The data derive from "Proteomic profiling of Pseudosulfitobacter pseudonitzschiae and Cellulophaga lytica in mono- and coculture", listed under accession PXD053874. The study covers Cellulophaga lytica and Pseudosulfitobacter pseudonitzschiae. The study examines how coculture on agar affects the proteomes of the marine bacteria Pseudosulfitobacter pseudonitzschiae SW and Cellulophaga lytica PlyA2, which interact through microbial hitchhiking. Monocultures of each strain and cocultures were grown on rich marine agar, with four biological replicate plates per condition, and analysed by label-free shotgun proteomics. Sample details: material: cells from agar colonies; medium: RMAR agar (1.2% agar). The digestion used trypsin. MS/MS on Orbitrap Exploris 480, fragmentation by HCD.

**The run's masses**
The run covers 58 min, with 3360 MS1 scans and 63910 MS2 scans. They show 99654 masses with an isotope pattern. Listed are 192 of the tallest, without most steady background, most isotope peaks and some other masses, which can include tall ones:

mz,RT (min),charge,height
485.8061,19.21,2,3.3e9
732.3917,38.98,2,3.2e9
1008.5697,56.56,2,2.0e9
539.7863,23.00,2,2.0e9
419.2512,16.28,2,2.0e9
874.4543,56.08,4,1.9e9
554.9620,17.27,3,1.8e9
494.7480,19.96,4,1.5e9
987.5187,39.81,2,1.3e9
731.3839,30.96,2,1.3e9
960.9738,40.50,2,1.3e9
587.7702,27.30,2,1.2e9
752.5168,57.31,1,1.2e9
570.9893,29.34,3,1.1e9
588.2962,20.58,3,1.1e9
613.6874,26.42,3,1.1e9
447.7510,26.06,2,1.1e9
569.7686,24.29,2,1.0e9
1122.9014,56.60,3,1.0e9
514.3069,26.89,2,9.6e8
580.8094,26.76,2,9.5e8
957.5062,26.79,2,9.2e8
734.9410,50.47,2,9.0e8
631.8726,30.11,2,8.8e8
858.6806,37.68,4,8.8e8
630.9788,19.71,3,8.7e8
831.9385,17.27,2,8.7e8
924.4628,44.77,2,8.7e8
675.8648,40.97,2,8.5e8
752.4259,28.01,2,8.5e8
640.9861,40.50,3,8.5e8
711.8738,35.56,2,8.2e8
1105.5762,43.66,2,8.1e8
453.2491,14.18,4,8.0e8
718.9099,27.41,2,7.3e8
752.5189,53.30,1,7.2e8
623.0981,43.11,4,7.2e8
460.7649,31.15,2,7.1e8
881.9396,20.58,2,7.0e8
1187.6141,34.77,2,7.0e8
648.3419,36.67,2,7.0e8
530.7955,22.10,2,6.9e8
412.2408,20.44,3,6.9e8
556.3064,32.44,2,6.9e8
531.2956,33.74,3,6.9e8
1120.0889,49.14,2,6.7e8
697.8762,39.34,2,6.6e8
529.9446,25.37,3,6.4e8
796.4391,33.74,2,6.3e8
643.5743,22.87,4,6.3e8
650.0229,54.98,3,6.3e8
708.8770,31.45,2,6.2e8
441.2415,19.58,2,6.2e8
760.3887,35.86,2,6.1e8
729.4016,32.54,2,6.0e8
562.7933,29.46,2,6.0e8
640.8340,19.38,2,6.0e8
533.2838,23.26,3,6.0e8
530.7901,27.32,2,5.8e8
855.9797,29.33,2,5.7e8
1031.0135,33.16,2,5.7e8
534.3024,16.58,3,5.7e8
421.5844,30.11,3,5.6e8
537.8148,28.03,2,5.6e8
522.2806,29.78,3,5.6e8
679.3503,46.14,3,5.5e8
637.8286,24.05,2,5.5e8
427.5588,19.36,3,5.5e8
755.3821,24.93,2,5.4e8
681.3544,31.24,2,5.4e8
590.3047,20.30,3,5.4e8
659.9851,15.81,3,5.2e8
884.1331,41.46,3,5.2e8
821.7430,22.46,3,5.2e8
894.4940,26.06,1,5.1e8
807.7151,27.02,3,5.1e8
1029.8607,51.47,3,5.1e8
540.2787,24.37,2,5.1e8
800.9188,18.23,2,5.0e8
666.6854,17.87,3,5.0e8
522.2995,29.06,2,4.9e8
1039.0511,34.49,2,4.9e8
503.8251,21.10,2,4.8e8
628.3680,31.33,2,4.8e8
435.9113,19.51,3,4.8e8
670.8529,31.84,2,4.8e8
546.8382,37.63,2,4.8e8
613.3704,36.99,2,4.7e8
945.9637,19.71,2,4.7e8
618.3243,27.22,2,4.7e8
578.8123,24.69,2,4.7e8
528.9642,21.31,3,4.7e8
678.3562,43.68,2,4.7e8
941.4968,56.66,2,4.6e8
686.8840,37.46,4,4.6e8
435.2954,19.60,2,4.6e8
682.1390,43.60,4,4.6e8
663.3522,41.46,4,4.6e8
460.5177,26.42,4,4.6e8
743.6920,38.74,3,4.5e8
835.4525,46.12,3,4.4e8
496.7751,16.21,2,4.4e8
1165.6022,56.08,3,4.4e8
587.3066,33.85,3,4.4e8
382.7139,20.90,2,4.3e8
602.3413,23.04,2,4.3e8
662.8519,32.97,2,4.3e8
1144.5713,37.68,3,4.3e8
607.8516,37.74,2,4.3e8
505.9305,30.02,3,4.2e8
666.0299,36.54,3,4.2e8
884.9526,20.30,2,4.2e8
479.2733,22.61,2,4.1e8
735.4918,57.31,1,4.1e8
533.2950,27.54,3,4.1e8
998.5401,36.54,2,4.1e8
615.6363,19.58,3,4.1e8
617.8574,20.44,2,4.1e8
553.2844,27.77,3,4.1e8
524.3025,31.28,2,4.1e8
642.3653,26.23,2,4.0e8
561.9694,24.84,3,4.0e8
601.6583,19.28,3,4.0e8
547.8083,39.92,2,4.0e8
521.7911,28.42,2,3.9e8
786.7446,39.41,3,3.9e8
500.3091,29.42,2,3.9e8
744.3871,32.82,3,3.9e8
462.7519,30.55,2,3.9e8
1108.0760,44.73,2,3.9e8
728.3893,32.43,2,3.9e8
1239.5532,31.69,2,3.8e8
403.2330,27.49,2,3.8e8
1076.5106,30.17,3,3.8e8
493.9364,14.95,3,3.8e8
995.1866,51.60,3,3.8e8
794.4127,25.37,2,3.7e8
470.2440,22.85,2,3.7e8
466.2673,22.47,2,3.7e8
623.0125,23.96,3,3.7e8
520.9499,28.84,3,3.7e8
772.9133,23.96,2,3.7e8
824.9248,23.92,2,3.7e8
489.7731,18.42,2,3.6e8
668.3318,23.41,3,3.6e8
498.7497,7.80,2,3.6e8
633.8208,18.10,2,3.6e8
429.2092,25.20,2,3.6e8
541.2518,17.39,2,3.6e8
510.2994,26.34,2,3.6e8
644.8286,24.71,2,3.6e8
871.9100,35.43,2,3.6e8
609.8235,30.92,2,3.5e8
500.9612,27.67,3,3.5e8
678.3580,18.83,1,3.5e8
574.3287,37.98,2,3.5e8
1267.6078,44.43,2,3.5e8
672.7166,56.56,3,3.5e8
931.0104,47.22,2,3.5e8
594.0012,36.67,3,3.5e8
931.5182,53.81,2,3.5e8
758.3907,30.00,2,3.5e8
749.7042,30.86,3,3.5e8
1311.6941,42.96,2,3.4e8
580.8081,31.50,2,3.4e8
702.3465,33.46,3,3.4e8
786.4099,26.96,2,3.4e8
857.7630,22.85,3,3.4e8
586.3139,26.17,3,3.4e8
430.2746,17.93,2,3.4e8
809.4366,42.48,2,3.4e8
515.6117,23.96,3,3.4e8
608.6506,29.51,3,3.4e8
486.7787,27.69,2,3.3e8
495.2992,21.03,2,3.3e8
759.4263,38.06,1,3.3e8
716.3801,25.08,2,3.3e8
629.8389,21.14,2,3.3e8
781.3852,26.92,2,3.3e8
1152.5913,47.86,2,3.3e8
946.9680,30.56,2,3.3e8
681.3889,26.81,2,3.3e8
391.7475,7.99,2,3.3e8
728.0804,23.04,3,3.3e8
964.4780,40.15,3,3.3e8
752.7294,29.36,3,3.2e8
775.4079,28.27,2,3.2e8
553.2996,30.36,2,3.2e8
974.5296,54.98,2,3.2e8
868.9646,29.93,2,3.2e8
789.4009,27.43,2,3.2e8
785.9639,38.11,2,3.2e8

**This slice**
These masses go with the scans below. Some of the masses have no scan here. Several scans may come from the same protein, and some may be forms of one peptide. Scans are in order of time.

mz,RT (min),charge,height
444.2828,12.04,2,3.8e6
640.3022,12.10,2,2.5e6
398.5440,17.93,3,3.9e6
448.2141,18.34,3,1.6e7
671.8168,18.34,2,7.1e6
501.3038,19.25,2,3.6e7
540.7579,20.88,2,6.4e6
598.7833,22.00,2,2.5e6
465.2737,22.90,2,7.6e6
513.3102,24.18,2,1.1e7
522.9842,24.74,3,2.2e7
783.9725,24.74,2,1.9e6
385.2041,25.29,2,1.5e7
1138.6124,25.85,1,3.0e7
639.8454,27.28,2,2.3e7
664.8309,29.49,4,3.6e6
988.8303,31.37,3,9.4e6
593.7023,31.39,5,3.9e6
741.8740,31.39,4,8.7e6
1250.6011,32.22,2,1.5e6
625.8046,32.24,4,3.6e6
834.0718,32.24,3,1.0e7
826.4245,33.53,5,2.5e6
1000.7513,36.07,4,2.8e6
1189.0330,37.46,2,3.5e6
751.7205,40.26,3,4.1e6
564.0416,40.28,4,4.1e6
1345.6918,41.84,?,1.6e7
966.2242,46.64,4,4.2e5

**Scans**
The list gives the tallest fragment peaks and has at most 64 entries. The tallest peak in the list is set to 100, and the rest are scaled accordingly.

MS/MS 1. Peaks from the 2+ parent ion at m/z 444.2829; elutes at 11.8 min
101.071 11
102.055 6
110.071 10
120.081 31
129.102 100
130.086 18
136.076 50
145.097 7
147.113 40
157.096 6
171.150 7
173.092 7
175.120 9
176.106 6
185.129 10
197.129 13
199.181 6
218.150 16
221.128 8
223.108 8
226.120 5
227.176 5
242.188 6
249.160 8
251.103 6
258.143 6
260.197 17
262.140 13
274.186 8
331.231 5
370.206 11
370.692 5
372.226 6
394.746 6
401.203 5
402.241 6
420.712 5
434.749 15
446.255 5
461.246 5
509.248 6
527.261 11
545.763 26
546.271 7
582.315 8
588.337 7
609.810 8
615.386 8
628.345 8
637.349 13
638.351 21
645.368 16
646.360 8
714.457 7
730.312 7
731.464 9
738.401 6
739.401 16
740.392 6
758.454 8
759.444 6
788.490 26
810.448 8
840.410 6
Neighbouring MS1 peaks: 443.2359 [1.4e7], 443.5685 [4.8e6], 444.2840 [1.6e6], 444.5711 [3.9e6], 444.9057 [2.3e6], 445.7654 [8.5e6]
Explained peaks: y1 147.113, y6 731.464, y7 788.490, y7++ 394.746, b2 157.096, b3 258.143, y1-NH3 130.086, a2 129.102, internal GTEI 401.203, imm(E) 102.055
Assignment: VGTEILKK
Confidence: 0.85
Alternatives: something else (prob. 0.15)
Source protein: Glutathione hydrolase proenzyme (Celly_1759, F0RBG1)

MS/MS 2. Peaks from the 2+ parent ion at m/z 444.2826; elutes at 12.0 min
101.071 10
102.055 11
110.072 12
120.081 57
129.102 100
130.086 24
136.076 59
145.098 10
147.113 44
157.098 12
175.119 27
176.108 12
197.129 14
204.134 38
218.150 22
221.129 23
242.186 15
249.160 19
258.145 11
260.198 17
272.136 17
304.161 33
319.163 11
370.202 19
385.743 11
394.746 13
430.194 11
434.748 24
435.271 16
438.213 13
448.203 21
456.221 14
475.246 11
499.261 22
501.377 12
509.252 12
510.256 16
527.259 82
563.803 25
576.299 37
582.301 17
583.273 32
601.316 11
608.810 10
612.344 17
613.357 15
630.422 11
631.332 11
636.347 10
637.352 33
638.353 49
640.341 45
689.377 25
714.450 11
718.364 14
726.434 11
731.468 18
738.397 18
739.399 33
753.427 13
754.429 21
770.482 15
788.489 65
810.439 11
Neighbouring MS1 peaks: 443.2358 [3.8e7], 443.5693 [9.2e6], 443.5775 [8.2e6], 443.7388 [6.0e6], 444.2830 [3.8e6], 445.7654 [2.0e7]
The same precursor as scan 1 and at about the same time. Recurring here: scan 1's b2, b3, y1, y6, y7 and y7++.
Explained peaks: y1 147.113, y4 501.377, y5 630.422, y6 731.468, y7 788.489, y7++ 394.746, b2 157.098, b3 258.145, b6 613.357, y1-NH3 130.086, y7-H2O 770.482, y7-H2O++ 385.743, a2 129.102, imm(E) 102.055
Assignment: VGTEILKK
Confidence: 0.99
Source protein: Glutathione hydrolase proenzyme (Celly_1759, F0RBG1)
Apparently also in the isolation window: RDPSAIIKEDGK, 3+, precursor 443.58. Ions: y2 204.134, b2 272.136, y3 319.163, y4 448.203, b4 456.221, b5 527.259, y5 576.299, b6 640.341, b7 753.427

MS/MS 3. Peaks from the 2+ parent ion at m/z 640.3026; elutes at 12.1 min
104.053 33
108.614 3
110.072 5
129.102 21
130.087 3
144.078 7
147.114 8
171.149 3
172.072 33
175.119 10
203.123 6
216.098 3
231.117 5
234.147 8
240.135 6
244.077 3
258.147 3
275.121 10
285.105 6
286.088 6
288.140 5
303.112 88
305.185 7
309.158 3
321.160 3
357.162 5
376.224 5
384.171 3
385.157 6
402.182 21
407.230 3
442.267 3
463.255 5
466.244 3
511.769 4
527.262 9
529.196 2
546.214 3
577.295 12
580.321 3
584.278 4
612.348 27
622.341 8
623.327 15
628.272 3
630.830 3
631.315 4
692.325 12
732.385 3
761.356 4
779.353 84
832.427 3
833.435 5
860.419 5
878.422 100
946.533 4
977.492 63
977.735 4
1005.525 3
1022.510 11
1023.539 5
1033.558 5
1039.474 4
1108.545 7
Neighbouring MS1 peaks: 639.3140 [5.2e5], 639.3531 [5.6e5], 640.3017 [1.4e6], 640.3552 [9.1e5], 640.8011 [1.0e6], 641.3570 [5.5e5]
Explained peaks: y1 147.114, y2 234.147, y3 305.185, y4 376.224, y5 463.255, y6 577.295, y7 692.325, y8 779.353, y9 878.422, y10 977.492, y11 1108.545, b2 172.072, b3 303.112, b4 402.182, y1-H2O 129.102, y1-NH3 130.087, y8-H2O 761.356, y9-H2O 860.419, b3-H2O 285.105, b3-NH3 286.088, b4-H2O 384.171, b4-NH3 385.157, a2 144.078, a3 275.121, internal MV-CO 203.123, internal MV 231.117, internal GMV 288.140, imm(M) 104.053
Assignment: NGMVVSDNSAASK
Confidence: 0.99
Source protein: Glutathione hydrolase proenzyme (Celly_1759, F0RBG1)

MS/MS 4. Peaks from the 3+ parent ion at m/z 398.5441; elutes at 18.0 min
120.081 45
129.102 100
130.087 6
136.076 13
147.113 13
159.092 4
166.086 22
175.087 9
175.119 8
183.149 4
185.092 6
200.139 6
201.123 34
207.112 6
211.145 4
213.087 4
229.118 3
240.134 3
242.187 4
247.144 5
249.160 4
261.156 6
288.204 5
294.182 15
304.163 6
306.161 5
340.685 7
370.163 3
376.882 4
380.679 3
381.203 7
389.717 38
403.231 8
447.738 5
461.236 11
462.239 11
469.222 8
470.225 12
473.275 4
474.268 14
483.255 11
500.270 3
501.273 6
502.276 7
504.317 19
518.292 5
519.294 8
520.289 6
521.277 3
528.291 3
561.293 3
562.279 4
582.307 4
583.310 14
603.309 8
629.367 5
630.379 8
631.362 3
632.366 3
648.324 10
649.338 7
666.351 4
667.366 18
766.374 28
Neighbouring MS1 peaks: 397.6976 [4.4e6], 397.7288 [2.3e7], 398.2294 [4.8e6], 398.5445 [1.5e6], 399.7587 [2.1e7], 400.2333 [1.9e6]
Explained peaks: y1 175.119, y2 304.163, y3 403.231, y4 474.268, y5 603.309, y6 766.374, y7++ 447.738, y8++ 483.255, b2 229.118, a2 201.123, imm(Y) 136.076
Assignment: DLAKYEAVER
Confidence: 0.99
Source protein: Glutathione hydrolase proenzyme (Celly_1759, F0RBG1)

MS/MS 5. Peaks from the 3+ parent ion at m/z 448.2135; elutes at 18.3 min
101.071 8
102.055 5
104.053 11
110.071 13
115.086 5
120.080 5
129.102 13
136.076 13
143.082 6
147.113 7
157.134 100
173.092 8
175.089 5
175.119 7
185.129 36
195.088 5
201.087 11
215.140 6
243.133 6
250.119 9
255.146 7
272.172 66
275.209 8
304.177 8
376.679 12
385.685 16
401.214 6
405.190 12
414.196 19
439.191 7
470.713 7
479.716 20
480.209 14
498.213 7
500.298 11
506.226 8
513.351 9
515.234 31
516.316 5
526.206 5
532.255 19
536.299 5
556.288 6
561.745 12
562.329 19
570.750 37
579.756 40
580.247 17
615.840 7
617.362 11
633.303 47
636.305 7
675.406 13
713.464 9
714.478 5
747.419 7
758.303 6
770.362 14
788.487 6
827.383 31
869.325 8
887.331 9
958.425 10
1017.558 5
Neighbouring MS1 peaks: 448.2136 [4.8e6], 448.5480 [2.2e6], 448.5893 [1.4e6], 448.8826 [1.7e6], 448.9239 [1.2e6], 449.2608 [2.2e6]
Explained peaks: y1 175.119, y2 272.172, y3 401.214, y4 532.255, y5 633.303, y6 770.362, y6++ 385.685, y7 827.383, y7++ 414.196, y8 958.425, y8++ 479.716, y9++ 515.234, y10++ 579.756, b2 185.129, y2-NH3 255.146, y6-H2O++ 376.679, y7-H2O++ 405.190, y8-H2O++ 470.713, y9-H2O++ 506.226, y10-H2O++ 570.750, a2 157.134, internal EA-CO 173.092, internal GH 195.088, internal EA 201.087, internal LE-CO 215.140, internal LE 243.133, imm(E) 102.055, imm(M) 104.053, imm(H) 110.071
Assignment: ALEAMGHTMEPR
Confidence: 0.99
Source protein: Glutathione hydrolase proenzyme (Celly_1759, F0RBG1)

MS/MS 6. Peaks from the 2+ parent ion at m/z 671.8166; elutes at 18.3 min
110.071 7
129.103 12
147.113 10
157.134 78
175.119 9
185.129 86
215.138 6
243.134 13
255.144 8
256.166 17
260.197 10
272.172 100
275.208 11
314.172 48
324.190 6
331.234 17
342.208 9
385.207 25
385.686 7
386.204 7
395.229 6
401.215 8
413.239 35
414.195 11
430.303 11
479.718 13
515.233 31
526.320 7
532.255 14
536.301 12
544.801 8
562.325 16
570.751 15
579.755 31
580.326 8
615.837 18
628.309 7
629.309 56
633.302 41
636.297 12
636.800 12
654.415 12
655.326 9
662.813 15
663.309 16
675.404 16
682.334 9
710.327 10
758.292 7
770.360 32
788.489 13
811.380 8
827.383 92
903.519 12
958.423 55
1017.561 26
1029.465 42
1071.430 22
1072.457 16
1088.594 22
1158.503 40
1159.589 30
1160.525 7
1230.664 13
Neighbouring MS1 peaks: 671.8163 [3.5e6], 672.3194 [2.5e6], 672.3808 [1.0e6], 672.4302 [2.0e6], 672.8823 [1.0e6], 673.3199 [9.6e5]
The same neutral mass as scan 5, at another charge and at about the same time. Recurring here: scan 5's y6, y6++, y7, y7++, y8, y8++, y9++ and y10++.
Explained peaks: y1 175.119, y2 272.172, y3 401.215, y4 532.255, y5 633.302, y6 770.360, y6++ 385.686, y7 827.383, y7++ 414.195, y8 958.423, y8++ 479.718, y9 1029.465, y9++ 515.233, y10 1158.503, y10++ 579.755, y11++ 636.297, b2 185.129, b3 314.172, b4 385.207, b7 710.327, b8 811.380, y2-NH3 255.144, y10-H2O++ 570.751, a2 157.134, a7 682.334, p-H2O++ 662.813, p-NH3++ 663.309, internal LE-CO 215.138, internal LE 243.134, imm(H) 110.071, y11++ 13C 636.800
Assignment: ALEAMGHTMEPR
Confidence: 0.99
Source protein: Glutathione hydrolase proenzyme (Celly_1759, F0RBG1)

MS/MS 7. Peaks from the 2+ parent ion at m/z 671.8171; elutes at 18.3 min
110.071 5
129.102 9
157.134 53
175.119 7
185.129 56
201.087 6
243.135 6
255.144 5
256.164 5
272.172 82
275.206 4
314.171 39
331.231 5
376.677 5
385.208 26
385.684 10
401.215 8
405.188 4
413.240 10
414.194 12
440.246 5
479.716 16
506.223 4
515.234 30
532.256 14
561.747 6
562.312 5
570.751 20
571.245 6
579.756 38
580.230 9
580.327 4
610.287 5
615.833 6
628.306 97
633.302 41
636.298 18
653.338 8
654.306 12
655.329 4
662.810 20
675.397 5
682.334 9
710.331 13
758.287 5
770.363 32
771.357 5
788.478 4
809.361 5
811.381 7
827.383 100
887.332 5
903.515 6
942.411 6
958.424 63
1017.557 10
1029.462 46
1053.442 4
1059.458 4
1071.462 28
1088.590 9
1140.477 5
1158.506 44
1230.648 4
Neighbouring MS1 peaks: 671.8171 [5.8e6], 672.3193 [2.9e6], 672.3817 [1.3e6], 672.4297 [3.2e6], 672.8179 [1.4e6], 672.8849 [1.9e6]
Same neutral mass as scan 5, at another charge and at about the same time. Recurring here: scan 5's y6, y6++, y7, y7++, y8, y8++, y9++ and y10++.
Explained peaks: y1 175.119, y2 272.172, y3 401.215, y4 532.256, y5 633.302, y6 770.363, y6++ 385.684, y7 827.383, y7++ 414.194, y8 958.424, y8++ 479.716, y9 1029.462, y9++ 515.234, y10 1158.506, y10++ 579.756, y11++ 636.298, b2 185.129, b3 314.171, b4 385.208, b7 710.331, b8 811.381, b9 942.411, b10 1071.462, y2-NH3 255.144, y6-H2O++ 376.677, y7-H2O++ 405.188, y10-H2O++ 570.751, y10-NH3++ 571.245, b10-H2O 1053.442, a2 157.134, a7 682.334, p-H2O++ 662.810, internal EA 201.087, internal LE 243.135, imm(H) 110.071
Assignment: ALEAMGHTMEPR
Confidence: 0.99
Source protein: Glutathione hydrolase proenzyme (Celly_1759, F0RBG1)

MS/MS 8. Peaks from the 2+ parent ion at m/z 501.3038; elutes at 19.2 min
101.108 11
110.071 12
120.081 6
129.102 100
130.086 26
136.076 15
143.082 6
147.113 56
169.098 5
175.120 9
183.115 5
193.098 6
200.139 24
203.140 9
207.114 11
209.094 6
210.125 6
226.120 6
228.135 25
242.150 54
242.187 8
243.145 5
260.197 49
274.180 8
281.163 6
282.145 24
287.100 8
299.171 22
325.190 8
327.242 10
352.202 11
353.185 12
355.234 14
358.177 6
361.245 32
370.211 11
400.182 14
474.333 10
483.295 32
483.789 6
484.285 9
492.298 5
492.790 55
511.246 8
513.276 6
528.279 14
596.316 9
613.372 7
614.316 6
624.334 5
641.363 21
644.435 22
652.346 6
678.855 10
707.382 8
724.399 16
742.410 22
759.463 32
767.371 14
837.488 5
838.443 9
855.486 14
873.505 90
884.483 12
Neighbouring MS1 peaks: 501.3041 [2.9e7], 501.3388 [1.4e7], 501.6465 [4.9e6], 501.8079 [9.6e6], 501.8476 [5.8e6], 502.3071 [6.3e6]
Explained peaks: y1 147.113, y2 260.197, y3 361.245, y4 474.333, y6 644.435, y7 759.463, y8 873.505, b2 243.145, b5 528.279, b6 641.363, b7 742.410, y1-H2O 129.102, y1-NH3 130.086, y2-H2O 242.187, b2-NH3 226.120, b6-NH3 624.334, b7-H2O 724.399, b8-H2O 837.488, a1 101.108, p-H2O++ 492.298, p-NH3++ 492.790, internal NDG 287.100, internal NDGL 400.182
Assignment: KNDGLITLK
Confidence: 0.99
Source protein: Glutathione hydrolase proenzyme (Celly_1759, F0RBG1)

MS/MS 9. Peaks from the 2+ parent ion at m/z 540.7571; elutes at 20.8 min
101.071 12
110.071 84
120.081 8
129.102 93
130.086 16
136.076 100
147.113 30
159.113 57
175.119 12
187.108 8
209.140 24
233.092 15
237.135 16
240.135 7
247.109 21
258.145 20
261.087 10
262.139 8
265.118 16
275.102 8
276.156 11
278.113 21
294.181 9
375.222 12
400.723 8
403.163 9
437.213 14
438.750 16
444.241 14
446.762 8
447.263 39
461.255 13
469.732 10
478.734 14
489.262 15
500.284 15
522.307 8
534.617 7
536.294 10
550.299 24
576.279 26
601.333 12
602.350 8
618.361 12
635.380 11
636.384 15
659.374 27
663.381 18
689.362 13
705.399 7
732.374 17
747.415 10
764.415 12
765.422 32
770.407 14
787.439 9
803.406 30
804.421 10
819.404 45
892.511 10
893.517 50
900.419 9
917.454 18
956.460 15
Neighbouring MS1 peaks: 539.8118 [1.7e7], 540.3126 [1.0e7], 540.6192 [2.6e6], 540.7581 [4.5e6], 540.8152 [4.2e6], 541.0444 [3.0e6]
Explained peaks: y1 147.113, y3 461.255, y4 576.279, y5 689.362, y6 803.406, y7 917.454, b2 278.113, y1-H2O 129.102, y1-NH3 130.086, y2-NH3 258.145, y7-NH3 900.419, b2-NH3 261.087, imm(Q) 101.071, imm(Y) 136.076
Assignment: YNNIDWQK
Confidence: 0.90
Source protein: Glutathione hydrolase proenzyme (Celly_1759, F0RBG1)
Apparently also in the isolation window: HVEAIIHSMTPVER, 3+, precursor 540.29. Ions: y1 175.119, b2 237.135, b4 437.213, y4 500.284, b5 550.299, y5 601.333, b6 663.381, y6 732.374, y7 819.404, y8 956.460

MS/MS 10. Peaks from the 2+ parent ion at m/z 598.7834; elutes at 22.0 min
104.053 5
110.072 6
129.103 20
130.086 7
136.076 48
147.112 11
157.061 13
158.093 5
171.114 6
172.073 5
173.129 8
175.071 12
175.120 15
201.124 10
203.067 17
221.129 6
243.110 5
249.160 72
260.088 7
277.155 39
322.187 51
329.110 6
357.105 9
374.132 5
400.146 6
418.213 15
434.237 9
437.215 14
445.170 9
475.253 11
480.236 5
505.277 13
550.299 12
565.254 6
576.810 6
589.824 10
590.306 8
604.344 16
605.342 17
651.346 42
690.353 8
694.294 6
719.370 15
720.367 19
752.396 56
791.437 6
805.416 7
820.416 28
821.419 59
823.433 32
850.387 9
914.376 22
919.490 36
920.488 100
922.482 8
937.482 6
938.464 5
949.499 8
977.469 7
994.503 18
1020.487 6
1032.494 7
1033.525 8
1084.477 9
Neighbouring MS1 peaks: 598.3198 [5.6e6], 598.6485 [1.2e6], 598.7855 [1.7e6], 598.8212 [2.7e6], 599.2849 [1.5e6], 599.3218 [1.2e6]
Explained peaks: y1 175.120, y2 322.187, y3 437.215, y4 550.299, y5 651.346, y6 752.396, y7 823.433, y8 937.482, y9 994.503, b2 203.067, b3 260.088, b4 374.132, b5 445.170, y1-NH3 158.093, y7-H2O 805.416, y9-NH3 977.469, b4-NH3 357.105, a2 175.071, internal GNA 243.110
Assignment: SDGNATTIDFR
Confidence: 0.99
Source protein: Glutathione hydrolase proenzyme (Celly_1759, F0RBG1)
Apparently also in the isolation window: YIVTDVAGTTR, 2+, precursor 598.32. Ions: b2 277.155, y4 434.237, y5 505.277, y6 604.344, y7 719.370, y8 820.416, y9 919.490

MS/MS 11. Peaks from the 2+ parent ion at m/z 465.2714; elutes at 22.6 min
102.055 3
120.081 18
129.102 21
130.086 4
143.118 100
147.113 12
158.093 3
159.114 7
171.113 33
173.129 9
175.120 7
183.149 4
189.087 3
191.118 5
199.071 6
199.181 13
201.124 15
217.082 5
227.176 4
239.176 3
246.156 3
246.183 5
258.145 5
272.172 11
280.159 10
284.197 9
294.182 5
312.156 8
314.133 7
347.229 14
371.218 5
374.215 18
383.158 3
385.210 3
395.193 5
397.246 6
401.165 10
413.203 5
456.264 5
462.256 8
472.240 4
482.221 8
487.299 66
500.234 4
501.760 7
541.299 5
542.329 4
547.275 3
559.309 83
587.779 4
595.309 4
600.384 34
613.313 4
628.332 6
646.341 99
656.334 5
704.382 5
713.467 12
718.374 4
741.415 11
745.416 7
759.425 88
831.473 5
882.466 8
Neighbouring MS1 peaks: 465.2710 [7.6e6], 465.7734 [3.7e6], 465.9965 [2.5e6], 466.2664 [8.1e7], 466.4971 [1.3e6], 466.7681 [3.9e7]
Explained peaks: y1 147.113, y2 246.183, y3 347.229, y4 462.256, y5 559.309, y5++ 280.159, y6 646.341, y7 759.425, b2 171.113, b3 284.197, y1-H2O 129.102, y1-NH3 130.086, y5-H2O 541.299, y6-H2O 628.332, y7-H2O 741.415, a2 143.118, p-H2O++ 456.264, internal LS-CO 173.129, internal DT-CO 189.087, internal DT-H2O 199.071, internal LL-CO 199.181, internal LS 201.124, internal DT 217.082, internal LL 227.176, internal PDT 314.133, internal SPDT 401.165, internal LSPD 413.203
Assignment: GLLSPDTVK
Confidence: 0.99
Source protein: Glutathione hydrolase proenzyme (Celly_1759, F0RBG1)

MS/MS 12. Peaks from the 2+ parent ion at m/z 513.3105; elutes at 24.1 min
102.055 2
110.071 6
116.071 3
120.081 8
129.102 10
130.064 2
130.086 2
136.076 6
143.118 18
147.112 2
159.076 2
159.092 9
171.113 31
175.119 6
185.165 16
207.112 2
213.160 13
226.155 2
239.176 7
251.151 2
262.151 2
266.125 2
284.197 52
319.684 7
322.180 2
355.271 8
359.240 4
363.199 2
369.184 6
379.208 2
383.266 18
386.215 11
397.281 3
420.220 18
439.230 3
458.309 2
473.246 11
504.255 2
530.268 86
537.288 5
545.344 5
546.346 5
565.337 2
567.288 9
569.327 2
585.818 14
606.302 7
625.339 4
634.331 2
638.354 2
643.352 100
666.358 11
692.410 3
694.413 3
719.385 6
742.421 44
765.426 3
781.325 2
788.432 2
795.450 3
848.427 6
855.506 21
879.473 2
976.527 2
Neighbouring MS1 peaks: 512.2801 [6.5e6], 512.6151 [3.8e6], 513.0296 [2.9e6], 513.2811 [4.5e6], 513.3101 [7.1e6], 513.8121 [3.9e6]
Explained peaks: y1 175.119, y4 386.215, y5 473.246, y6 530.268, y7 643.352, y7++ 322.180, y8 742.421, y9 855.506, b2 171.113, b3 284.197, b4 383.266, y4-NH3 369.184, y7-H2O 625.339, y8-NH3++ 363.199, a2 143.118, a4 355.271, internal VL-CO 185.165, internal VL 213.160
Assignment: AVLVIGSPGGR
Confidence: 0.99
Source protein: Glutathione hydrolase proenzyme (Celly_1759, F0RBG1)
Apparently also in the isolation window: STIHQVVNPPKELWGTSR, 4+, precursor 513.03. Ions: y2 262.151, y4 420.220, b4 439.230, b5 567.288, y5 606.302, b6 666.358, y6 719.385, b7 765.426, y7 848.427, b8 879.473, b9 976.527

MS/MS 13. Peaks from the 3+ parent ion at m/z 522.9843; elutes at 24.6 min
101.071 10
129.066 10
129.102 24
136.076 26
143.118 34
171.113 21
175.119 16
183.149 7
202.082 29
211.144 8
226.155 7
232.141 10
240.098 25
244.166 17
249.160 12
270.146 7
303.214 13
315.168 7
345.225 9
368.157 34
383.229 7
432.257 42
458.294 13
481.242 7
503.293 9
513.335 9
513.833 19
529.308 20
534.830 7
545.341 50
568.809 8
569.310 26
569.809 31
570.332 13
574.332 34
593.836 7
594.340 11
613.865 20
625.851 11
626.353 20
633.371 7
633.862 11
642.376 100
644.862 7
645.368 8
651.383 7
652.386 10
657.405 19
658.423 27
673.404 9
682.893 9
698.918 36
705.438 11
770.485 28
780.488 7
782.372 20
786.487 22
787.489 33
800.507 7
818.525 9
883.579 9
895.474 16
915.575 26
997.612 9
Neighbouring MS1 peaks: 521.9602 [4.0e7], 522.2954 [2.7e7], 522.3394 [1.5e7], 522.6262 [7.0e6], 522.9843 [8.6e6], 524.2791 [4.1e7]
Explained peaks: y1 175.119, y2 303.214, y3 432.257, y4 529.308, y5 657.405, y6 770.485, y7 883.579, y8 997.612, y9++ 534.830, y11++ 613.865, y12++ 642.376, y13++ 698.918, b2 171.113, y12-H2O++ 633.371, y12-NH3++ 633.862, a2 143.118
Assignment: GLIGSAANIIKPEKR
Confidence: 0.99
Source protein: Glutathione hydrolase proenzyme (Celly_1759, F0RBG1)
Apparently also in the isolation window: RPEVDANLVAASVAR, 3+, precursor 523.29. Ions: y3 345.225, y5 503.293, y6 574.332, y7 673.404, y8 786.487

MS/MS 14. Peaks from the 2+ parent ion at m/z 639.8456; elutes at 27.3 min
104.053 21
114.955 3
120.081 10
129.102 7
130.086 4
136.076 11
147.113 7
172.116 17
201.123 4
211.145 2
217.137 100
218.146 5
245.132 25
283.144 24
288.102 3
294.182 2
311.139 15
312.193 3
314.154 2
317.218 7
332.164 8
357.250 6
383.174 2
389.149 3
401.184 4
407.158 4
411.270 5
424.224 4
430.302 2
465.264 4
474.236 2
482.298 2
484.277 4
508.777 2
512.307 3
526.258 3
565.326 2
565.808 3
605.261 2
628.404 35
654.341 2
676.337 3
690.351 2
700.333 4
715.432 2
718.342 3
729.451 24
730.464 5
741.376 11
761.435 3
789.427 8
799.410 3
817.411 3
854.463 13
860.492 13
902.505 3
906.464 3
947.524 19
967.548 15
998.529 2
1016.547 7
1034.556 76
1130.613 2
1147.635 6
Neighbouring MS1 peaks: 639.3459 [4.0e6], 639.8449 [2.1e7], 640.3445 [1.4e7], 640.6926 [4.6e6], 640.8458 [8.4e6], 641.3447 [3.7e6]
Explained peaks: y1 147.113, y3 317.218, y4 430.302, y6 628.404, y7 729.451, y8 860.492, y9 947.524, y10 1034.556, y11 1147.635, b2 245.132, b3 332.164, y1-H2O 129.102, y1-NH3 130.086, y2-NH3 201.123, y9-H2O++ 465.264, y10-H2O 1016.547, y10-H2O++ 508.777, y11-NH3 1130.613, y11-NH3++ 565.808, b3-H2O 314.154, b4-H2O 401.184, a2 217.137, internal PTI-H2O 294.182, internal PTI 312.193, internal SSMT 407.158, internal PTIVA 482.298, imm(M) 104.053
Assignment: MLSSMTPTIVAK
Confidence: 0.99
Source protein: Glutathione hydrolase proenzyme (Celly_1759, F0RBG1)
Apparently also in the isolation window: YRTPGTLITSNTSGIPIK, 3+, precursor 640.36. Ions: y3 357.250, b6 676.337, y7 715.432, b7 789.427, b8 902.505

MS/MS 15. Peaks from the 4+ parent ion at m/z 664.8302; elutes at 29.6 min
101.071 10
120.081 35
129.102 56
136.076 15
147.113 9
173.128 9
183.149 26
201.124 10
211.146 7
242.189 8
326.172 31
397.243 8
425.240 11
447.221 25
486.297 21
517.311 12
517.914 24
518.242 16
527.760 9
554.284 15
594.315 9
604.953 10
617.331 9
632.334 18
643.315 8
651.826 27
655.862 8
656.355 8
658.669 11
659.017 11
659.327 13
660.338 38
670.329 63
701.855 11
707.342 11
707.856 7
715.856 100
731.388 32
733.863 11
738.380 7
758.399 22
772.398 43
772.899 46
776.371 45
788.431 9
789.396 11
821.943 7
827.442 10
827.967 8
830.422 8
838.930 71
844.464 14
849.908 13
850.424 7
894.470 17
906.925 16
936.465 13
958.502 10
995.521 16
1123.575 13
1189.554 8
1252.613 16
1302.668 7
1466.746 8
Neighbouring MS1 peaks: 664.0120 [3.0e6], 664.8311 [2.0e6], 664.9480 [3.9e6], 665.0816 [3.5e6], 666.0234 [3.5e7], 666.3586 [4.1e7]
Explained peaks: y1 147.113, y4 486.297, y5 617.331, y6 731.388, y7 844.464, y8 958.502, y11++ 659.327, b7 788.431, b9++ 527.760, b12++ 670.329, b12+++ 447.221, b14++ 776.371, b14+++ 517.914, b15++ 849.908, b16++ 906.925, b16+++ 604.953, y1-H2O 129.102, y7-NH3 827.442, p-H2O++++ 660.338, imm(F) 120.081
Assignment: RAFADRAEHLGDPDFNLNMPLEK
Confidence: 0.90
Source protein: Glutathione hydrolase proenzyme (Celly_1759, F0RBG1)

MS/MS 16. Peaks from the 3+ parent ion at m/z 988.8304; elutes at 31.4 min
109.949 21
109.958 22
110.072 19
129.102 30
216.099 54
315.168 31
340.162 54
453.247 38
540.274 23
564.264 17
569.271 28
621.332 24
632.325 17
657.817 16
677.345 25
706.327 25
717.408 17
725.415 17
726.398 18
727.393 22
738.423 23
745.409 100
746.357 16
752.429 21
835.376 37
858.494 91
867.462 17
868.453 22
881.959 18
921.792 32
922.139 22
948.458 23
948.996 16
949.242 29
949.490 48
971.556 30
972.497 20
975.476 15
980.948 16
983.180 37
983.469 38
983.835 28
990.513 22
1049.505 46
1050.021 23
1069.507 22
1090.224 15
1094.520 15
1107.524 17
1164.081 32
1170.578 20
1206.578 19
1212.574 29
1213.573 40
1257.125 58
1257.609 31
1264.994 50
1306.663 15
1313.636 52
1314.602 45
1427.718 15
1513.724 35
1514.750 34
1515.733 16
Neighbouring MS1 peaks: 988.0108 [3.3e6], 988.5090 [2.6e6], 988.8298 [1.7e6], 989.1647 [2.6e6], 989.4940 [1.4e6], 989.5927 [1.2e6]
Explained peaks: y5 569.271, y6 706.327, y7 835.376, y8 948.458, y9 1049.505, y10 1212.574, y11 1313.636, y13 1513.724, b3 340.162, b4 453.247, b5 540.274, b7 752.429, b8 867.462, b6-H2O 621.332, b12-H2O++ 632.325, b17-NH3++ 868.453, b18-H2O++ 949.490, imm(H) 110.072, y10 13C 1213.573
Assignment: TTHLSVLDKDGNAVSLTYTLEHSYGSR
Confidence: 0.99
Source protein: Glutathione hydrolase proenzyme (Celly_1759, F0RBG1)

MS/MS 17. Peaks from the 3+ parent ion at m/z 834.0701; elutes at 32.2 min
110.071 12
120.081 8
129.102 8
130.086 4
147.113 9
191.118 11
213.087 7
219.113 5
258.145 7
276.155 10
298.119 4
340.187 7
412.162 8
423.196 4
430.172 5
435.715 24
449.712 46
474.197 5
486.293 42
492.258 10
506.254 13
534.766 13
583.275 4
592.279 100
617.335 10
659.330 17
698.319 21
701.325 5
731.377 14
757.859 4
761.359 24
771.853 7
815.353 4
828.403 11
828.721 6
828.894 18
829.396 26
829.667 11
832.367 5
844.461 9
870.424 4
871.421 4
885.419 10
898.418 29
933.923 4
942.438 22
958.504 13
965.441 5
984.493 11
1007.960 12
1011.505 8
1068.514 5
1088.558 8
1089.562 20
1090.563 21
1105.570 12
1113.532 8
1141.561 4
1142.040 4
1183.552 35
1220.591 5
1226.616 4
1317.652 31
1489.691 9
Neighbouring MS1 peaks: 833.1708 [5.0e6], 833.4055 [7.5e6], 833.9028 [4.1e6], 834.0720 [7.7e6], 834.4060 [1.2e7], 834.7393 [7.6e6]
Compared with scan 15, this peptide measures about 156.10 Da lighter. The peaks in common include scan 15's y1, y4, y5, y6, y7, y8 and y11++. Moved by the same mass, divided by the ion's charge: that scan's b9++ to 449.712 (b8++ here), b12++ to 592.279 (b11++ here), b14++ to 698.319 (b13++ here), b15++ to 771.853 (b14++ here).
Explained peaks: y1 147.113, y2 276.155, y4 486.293, y5 617.335, y6 731.377, y7 844.461, y8 958.504, y9 1105.570, y10 1220.591, y11 1317.652, y11++ 659.330, y13 1489.691, y15++ 870.424, b2 219.113, b7 761.359, b8 898.418, b8++ 449.712, b9 1011.505, b9++ 506.254, b10 1068.514, b10++ 534.766, b11 1183.552, b11++ 592.279, b13++ 698.319, b14++ 771.853, b16++ 885.419, b17++ 942.438, b18++ 1007.960, y1-H2O 129.102, y1-NH3 130.086, y2-H2O 258.145, b11-H2O++ 583.275, b17-NH3++ 933.923, a2 191.118, internal DP 213.087, internal PLE 340.187, internal HLGD 423.196, internal PDFN 474.197, internal PDFNLN 701.325, imm(H) 110.071, imm(F) 120.081
Assignment: AFADRAEHLGDPDFNLNMPLEK
Confidence: 0.99
Source protein: Glutathione hydrolase proenzyme (Celly_1759, F0RBG1)

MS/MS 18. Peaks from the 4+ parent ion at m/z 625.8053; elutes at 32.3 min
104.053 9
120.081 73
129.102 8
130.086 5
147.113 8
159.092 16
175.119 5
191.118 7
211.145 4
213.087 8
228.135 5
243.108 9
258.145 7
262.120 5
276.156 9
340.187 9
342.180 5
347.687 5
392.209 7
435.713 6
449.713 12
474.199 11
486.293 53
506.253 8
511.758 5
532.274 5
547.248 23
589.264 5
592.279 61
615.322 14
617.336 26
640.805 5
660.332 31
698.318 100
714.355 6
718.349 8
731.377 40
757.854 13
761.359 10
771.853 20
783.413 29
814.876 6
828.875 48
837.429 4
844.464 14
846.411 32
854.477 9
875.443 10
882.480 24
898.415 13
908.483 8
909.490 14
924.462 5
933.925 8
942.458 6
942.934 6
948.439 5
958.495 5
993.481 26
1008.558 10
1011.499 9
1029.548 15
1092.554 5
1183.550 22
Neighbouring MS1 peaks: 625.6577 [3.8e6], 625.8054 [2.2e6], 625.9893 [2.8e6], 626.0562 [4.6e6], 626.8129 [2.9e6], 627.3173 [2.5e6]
Same neutral mass as scan 17, at another charge and at about the same time. The peaks in common include scan 17's b14++, y1, y2, y4, y5, y6, y7 and y8.
Explained peaks: y1 147.113, y2 276.156, y4 486.293, y5 617.336, y6 731.377, y7 844.464, y8 958.495, b7 761.359, b8 898.415, b8++ 449.713, b9 1011.499, b9++ 506.253, b11 1183.550, b11++ 592.279, b12++ 640.805, b13++ 698.318, b14++ 771.853, b15++ 828.875, y1-H2O 129.102, y1-NH3 130.086, y2-H2O 258.145, y6-NH3 714.355, b17-NH3++ 933.925, a2 191.118, internal PL 211.145, internal DP 213.087, internal NL 228.135, internal FN 262.120, internal PLE 340.187, internal NLN 342.180, internal PDFN 474.199, imm(M) 104.053, imm(F) 120.081
Assignment: AFADRAEHLGDPDFNLNMPLEK
Confidence: 0.99
Source protein: Glutathione hydrolase proenzyme (Celly_1759, F0RBG1)

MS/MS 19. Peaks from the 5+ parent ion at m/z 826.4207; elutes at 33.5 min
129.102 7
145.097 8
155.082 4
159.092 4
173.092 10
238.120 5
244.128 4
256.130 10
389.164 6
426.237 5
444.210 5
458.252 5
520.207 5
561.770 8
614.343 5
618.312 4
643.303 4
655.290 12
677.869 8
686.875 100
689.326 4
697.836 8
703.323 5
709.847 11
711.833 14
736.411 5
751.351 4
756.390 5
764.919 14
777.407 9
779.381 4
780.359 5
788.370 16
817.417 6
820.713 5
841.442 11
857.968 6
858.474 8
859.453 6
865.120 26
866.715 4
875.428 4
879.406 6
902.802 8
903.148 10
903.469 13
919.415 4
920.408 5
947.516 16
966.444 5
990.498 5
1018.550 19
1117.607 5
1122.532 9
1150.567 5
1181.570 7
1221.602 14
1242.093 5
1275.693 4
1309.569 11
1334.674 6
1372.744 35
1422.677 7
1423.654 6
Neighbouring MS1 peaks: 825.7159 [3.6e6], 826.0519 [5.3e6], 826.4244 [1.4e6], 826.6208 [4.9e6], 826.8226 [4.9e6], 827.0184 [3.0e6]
Explained peaks: y5 614.343, y6 777.407, y8 947.516, y9 1018.550, y10 1117.607, y12 1275.693, y13 1372.744, y13++ 686.875, y13+++ 458.252, y14++ 736.411, y15++ 764.919, y17++ 857.968, y25+++ 841.442, y26+++ 865.120, y27+++ 902.802, b2 173.092, b4 389.164, b5 520.207, b7 780.359, b12 1309.569, b12++ 655.290, b13++ 711.833, y1-H2O 129.102, y13-H2O++ 677.869, b2-H2O 155.082, b3-H2O 256.130, b13-NH3++ 703.323, b24-H2O++ 1242.093, a2 145.097, internal DK 244.128, internal PGTVA 426.237, y17++ 13C 858.474
Assignment: ATTN[+0.9840]MFLDKDGNLIAGSNHNGLQSVGVPGTVAGLYMAHKK
Confidence: 0.90
Source protein: Glutathione hydrolase proenzyme (Celly_1759, F0RBG1)

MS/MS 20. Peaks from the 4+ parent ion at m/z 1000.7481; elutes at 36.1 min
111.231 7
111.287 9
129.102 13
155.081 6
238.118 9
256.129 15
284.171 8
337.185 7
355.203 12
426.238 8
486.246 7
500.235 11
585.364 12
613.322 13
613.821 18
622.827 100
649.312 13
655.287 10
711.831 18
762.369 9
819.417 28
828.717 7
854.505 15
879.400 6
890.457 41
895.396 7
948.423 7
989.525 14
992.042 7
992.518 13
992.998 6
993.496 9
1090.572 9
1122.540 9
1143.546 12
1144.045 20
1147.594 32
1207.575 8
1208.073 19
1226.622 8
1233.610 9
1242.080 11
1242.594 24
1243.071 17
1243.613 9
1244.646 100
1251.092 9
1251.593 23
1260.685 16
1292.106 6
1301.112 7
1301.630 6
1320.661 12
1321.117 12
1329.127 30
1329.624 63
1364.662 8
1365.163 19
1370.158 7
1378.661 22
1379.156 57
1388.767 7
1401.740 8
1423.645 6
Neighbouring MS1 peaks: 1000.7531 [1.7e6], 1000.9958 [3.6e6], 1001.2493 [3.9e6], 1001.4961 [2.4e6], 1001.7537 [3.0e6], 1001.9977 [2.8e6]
Against scan 19, the neutral mass is about 128.10 Da lighter. The peaks in common include that scan's b12++ and b13++. Moved by the same mass: that scan's y5 to 486.246 (y4 here), y6 to 649.312 (y5 here), y8 to 819.417 (y7 here), y9 to 890.457 (y8 here), y10 to 989.525 (y9 here).
Explained peaks: y2 284.171, y4 486.246, y5 649.312, y7 819.417, y8 890.457, y9 989.525, y10 1090.572, y11 1147.594, y12 1244.646, y12++ 622.827, b12++ 655.287, b13++ 711.831, b22++ 1143.546, b23++ 1207.575, b24++ 1251.092, b26++ 1329.127, b27++ 1378.661, y1-H2O 129.102, y12-H2O++ 613.821, b2-H2O 155.081, b3-H2O 256.129, b24-H2O++ 1242.080, b25-NH3++ 1292.106, b27-NH3++ 1370.158, b22++ 13C 1144.045, b23++ 13C 1208.073, b24++ 13C 1251.593, b26++ 13C 1329.624, b27++ 13C 1379.156
Assignment: ATTN[+0.9840]MFLDKDGNLIAGSNHNGLQSVGVPGTVAGLYMAHK
Confidence: 0.60
Alternatives: ATTNMFLDKDGN[+0.9840]LIAGSNHNGLQSVGVPGTVAGLYMAHK (prob. 0.15); ATTNMFLDKDGNLIAGSNHN[+0.9840]GLQSVGVPGTVAGLYMAHK (prob. 0.05); something else (prob. 0.20)
Source protein: Glutathione hydrolase proenzyme (Celly_1759, F0RBG1), if the peptide is right

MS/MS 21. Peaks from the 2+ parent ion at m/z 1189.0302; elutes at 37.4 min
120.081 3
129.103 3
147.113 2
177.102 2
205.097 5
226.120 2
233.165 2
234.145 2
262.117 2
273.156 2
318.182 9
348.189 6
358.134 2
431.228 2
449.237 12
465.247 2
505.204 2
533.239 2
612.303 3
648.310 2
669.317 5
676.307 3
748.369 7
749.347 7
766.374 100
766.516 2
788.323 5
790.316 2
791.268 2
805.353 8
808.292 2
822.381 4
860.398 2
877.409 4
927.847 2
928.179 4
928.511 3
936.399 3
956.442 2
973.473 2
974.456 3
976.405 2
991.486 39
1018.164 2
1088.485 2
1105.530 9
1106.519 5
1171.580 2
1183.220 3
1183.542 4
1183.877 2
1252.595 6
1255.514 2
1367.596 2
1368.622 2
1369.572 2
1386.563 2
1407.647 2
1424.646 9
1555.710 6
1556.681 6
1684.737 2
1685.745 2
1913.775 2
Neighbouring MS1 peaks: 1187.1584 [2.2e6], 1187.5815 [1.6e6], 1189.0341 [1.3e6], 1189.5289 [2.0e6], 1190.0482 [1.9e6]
Explained peaks: y1 147.113, y2 234.145, y3 348.189, y4 449.237, y5 612.303, y6 669.317, y7 766.374, y9 991.486, y10 1105.530, y11 1252.595, y13 1424.646, y15 1684.737, b2 205.097, b3 318.182, b4 465.247, b7 822.381, b12 1386.563, y1-H2O 129.103, y4-H2O 431.228, y7-H2O 748.369, y7-NH3 749.347, y8-NH3 877.409, y9-H2O 973.473, y9-NH3 974.456, b6-NH3 676.307, b7-NH3 805.353, b8-NH3 936.399, b11-NH3 1255.514, b12-NH3 1369.572, a2 177.102, internal PQ 226.120, internal FN 262.117, internal NNE 358.134, internal FNNE 505.204, internal PGYTN 533.239, imm(F) 120.081, y15 13C 1685.745
Assignment: GFIFNNEMGDFNPQPGYTNSK
Confidence: 0.99
Source protein: Glutathione hydrolase proenzyme (Celly_1759, F0RBG1)

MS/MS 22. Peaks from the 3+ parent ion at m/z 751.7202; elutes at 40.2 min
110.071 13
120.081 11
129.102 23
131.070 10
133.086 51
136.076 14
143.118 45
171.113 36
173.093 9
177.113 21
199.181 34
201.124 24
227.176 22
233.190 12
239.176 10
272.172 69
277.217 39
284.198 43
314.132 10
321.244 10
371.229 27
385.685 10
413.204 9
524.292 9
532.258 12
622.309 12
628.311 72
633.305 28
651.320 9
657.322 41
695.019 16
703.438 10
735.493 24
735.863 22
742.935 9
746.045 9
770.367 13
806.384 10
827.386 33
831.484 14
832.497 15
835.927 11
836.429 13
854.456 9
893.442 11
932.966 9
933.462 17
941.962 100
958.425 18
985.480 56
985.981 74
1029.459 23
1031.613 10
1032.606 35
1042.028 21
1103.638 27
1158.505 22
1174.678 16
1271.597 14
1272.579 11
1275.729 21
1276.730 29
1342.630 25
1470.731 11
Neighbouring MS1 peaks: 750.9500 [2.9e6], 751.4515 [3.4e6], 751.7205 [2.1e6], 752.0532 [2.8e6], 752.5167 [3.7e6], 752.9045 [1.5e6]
Relative to scan 7, this peptide measures about 910.52 Da heavier. The peaks in common include that scan's y4, y5, y6, y6++, y7, y8, y9 and y10.
Explained peaks: y2 272.172, y4 532.258, y5 633.305, y6 770.367, y6++ 385.685, y7 827.386, y8 958.425, y9 1029.459, y10 1158.505, y11 1271.597, y12 1342.630, y13 1470.731, y13++ 735.863, y15++ 835.927, y16++ 893.442, y17++ 941.962, y18++ 985.480, y18+++ 657.322, y19++ 1042.028, y19+++ 695.019, b2 171.113, b3 284.198, b4 371.229, y17-H2O++ 932.966, a2 143.118, p-NH3+++ 746.045, internal LL-CO 199.181, internal LS 201.124, internal LL 227.176, internal LSPD 413.204, imm(H) 110.071, y15++ 13C 836.429, y17-H2O++ 13C 933.462, y18++ 13C 985.981
Assignment: GLLSPDTVKALEAMGHTMEPR
Confidence: 0.99
Source protein: Glutathione hydrolase proenzyme (Celly_1759, F0RBG1)

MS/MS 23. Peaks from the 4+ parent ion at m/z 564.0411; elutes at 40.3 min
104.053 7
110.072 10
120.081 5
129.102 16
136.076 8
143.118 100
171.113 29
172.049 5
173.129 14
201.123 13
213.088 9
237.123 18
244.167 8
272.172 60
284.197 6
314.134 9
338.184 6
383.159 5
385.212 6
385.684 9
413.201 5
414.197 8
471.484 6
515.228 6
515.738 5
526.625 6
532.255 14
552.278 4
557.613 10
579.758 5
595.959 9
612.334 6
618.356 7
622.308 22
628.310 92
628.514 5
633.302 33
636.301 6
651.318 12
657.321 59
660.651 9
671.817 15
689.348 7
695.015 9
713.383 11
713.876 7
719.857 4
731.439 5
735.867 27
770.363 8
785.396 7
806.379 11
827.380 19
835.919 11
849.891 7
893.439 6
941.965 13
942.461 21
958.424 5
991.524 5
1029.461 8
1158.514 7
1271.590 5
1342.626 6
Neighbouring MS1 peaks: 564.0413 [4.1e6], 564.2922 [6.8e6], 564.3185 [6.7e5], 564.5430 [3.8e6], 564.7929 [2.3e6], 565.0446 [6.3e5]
The same neutral mass as scan 22, in a different charge state and at about the same time. The peaks in common include that scan's y11, y12, y13++, y15++, y16++, y17++, y18+++ and y19+++.
Explained peaks: y2 272.172, y4 532.255, y5 633.302, y6 770.363, y6++ 385.684, y7 827.380, y7++ 414.197, y8 958.424, y9 1029.461, y9++ 515.228, y10 1158.514, y10++ 579.758, y11 1271.590, y11++ 636.301, y12 1342.626, y12++ 671.817, y13++ 735.867, y14++ 785.396, y15++ 835.919, y15+++ 557.613, y16++ 893.439, y16+++ 595.959, y17++ 941.965, y17+++ 628.310, y18+++ 657.321, y19+++ 695.015, b2 171.113, b3 284.197, b14++ 713.876, a2 143.118, internal LS-CO 173.129, internal LS 201.123, internal PD 213.088, internal PDT 314.134, internal LSPD 413.201, internal PDTVKA 612.334, imm(M) 104.053, imm(H) 110.072, y17++ 13C 942.461
Assignment: GLLSPDTVKALEAMGHTMEPR
Confidence: 0.99
Source protein: Glutathione hydrolase proenzyme (Celly_1759, F0RBG1)

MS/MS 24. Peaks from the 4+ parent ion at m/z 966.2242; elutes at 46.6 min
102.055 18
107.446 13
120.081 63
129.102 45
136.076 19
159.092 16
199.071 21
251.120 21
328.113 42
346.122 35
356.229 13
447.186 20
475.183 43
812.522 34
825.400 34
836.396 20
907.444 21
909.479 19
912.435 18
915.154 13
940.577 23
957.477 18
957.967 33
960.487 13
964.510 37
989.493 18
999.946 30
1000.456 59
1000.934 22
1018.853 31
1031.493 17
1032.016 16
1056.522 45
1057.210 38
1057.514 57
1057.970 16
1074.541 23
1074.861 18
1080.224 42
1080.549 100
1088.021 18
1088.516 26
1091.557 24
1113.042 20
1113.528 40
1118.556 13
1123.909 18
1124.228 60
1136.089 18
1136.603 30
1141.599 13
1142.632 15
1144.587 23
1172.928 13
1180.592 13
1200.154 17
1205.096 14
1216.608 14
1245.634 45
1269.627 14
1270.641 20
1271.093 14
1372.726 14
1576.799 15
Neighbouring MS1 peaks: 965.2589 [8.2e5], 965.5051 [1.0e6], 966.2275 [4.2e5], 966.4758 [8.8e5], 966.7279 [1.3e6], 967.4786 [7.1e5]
Explained peaks: y8 812.522, y9 940.577, y20++ 1136.089, y21++ 1200.154, y24+++ 915.154, y27+++ 1056.522, y28+++ 1080.224, y29+++ 1123.909, y30+++ 1172.928, b3 346.122, y1-H2O 129.102, b2-H2O 199.071, b3-H2O 328.113, b4-H2O 475.183, a1 102.055, imm(F) 120.081, imm(Y) 136.076, imm(W) 159.092, y28+++ 13C 1080.549
Assignment: ESEFMANYFTNEKGEITQMDEIWKQPVLAATLK
Confidence: 0.90
Source protein: Glutathione hydrolase proenzyme (Celly_1759, F0RBG1)

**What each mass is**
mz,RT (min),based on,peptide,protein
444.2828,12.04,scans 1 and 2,VGTEILKK,Glutathione hydrolase proenzyme (F0RBG1)
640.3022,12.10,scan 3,NGMVVSDNSAASK,Glutathione hydrolase proenzyme (F0RBG1)
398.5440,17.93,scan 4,DLAKYEAVER,Glutathione hydrolase proenzyme (F0RBG1)
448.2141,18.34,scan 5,ALEAMGHTMEPR,Glutathione hydrolase proenzyme (F0RBG1)
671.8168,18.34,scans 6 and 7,ALEAMGHTMEPR,Glutathione hydrolase proenzyme (F0RBG1)
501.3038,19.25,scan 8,KNDGLITLK,Glutathione hydrolase proenzyme (F0RBG1)
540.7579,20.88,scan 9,YNNIDWQK,Glutathione hydrolase proenzyme (F0RBG1)
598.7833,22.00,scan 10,SDGNATTIDFR,Glutathione hydrolase proenzyme (F0RBG1)
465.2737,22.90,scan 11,GLLSPDTVK,Glutathione hydrolase proenzyme (F0RBG1)
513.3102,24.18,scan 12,AVLVIGSPGGR,Glutathione hydrolase proenzyme (F0RBG1)
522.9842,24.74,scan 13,GLIGSAANIIKPEKR,Glutathione hydrolase proenzyme (F0RBG1)
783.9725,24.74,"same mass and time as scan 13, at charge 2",GLIGSAANIIKPEKR,Glutathione hydrolase proenzyme (F0RBG1)
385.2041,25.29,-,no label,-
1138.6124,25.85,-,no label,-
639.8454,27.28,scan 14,MLSSMTPTIVAK,Glutathione hydrolase proenzyme (F0RBG1)
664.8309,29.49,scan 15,RAFADRAEHLGDPDFNLNMPLEK,Glutathione hydrolase proenzyme (F0RBG1)
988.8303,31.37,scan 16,TTHLSVLDKDGNAVSLTYTLEHSYGSR,Glutathione hydrolase proenzyme (F0RBG1)
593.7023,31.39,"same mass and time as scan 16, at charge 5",TTHLSVLDKDGNAVSLTYTLEHSYGSR,Glutathione hydrolase proenzyme (F0RBG1)
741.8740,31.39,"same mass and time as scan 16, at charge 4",TTHLSVLDKDGNAVSLTYTLEHSYGSR,Glutathione hydrolase proenzyme (F0RBG1)
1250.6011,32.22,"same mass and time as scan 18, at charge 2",AFADRAEHLGDPDFNLNMPLEK,Glutathione hydrolase proenzyme (F0RBG1)
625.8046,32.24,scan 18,AFADRAEHLGDPDFNLNMPLEK,Glutathione hydrolase proenzyme (F0RBG1)
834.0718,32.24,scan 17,AFADRAEHLGDPDFNLNMPLEK,Glutathione hydrolase proenzyme (F0RBG1)
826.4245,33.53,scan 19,ATTN[+0.9840]MFLDKDGNLIAGSNHNGLQSVGVPGTVAGLYMAHKK,Glutathione hydrolase proenzyme (F0RBG1)
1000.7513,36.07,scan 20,ATTN[+0.9840]MFLDKDGNLIAGSNHNGLQSVGVPGTVAGLYMAHK (uncertain),"Glutathione hydrolase proenzyme (F0RBG1), if the peptide is right"
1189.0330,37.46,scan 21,GFIFNNEMGDFNPQPGYTNSK,Glutathione hydrolase proenzyme (F0RBG1)
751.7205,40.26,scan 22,GLLSPDTVKALEAMGHTMEPR,Glutathione hydrolase proenzyme (F0RBG1)
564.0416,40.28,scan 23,GLLSPDTVKALEAMGHTMEPR,Glutathione hydrolase proenzyme (F0RBG1)
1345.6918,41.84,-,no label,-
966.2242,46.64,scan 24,ESEFMANYFTNEKGEITQMDEIWKQPVLAATLK,Glutathione hydrolase proenzyme (F0RBG1)

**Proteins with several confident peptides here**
- Scans 1, 2, 3, 4, 5, 6, 7, 8, 9, 10, 11, 12, 13, 14, 15, 16, 17, 18, 19, 21, 22, 23 and 24: 18 peptides of Glutathione hydrolase proenzyme (Celly_1759, F0RBG1). These scans cover residues 26-46, 82-92, 99-138, 175-207, 232-250, 307-329, 340-347, 365-391, 398-445, 449-459 and 502-522 of its 556 residues. Scan 20 may belong here too.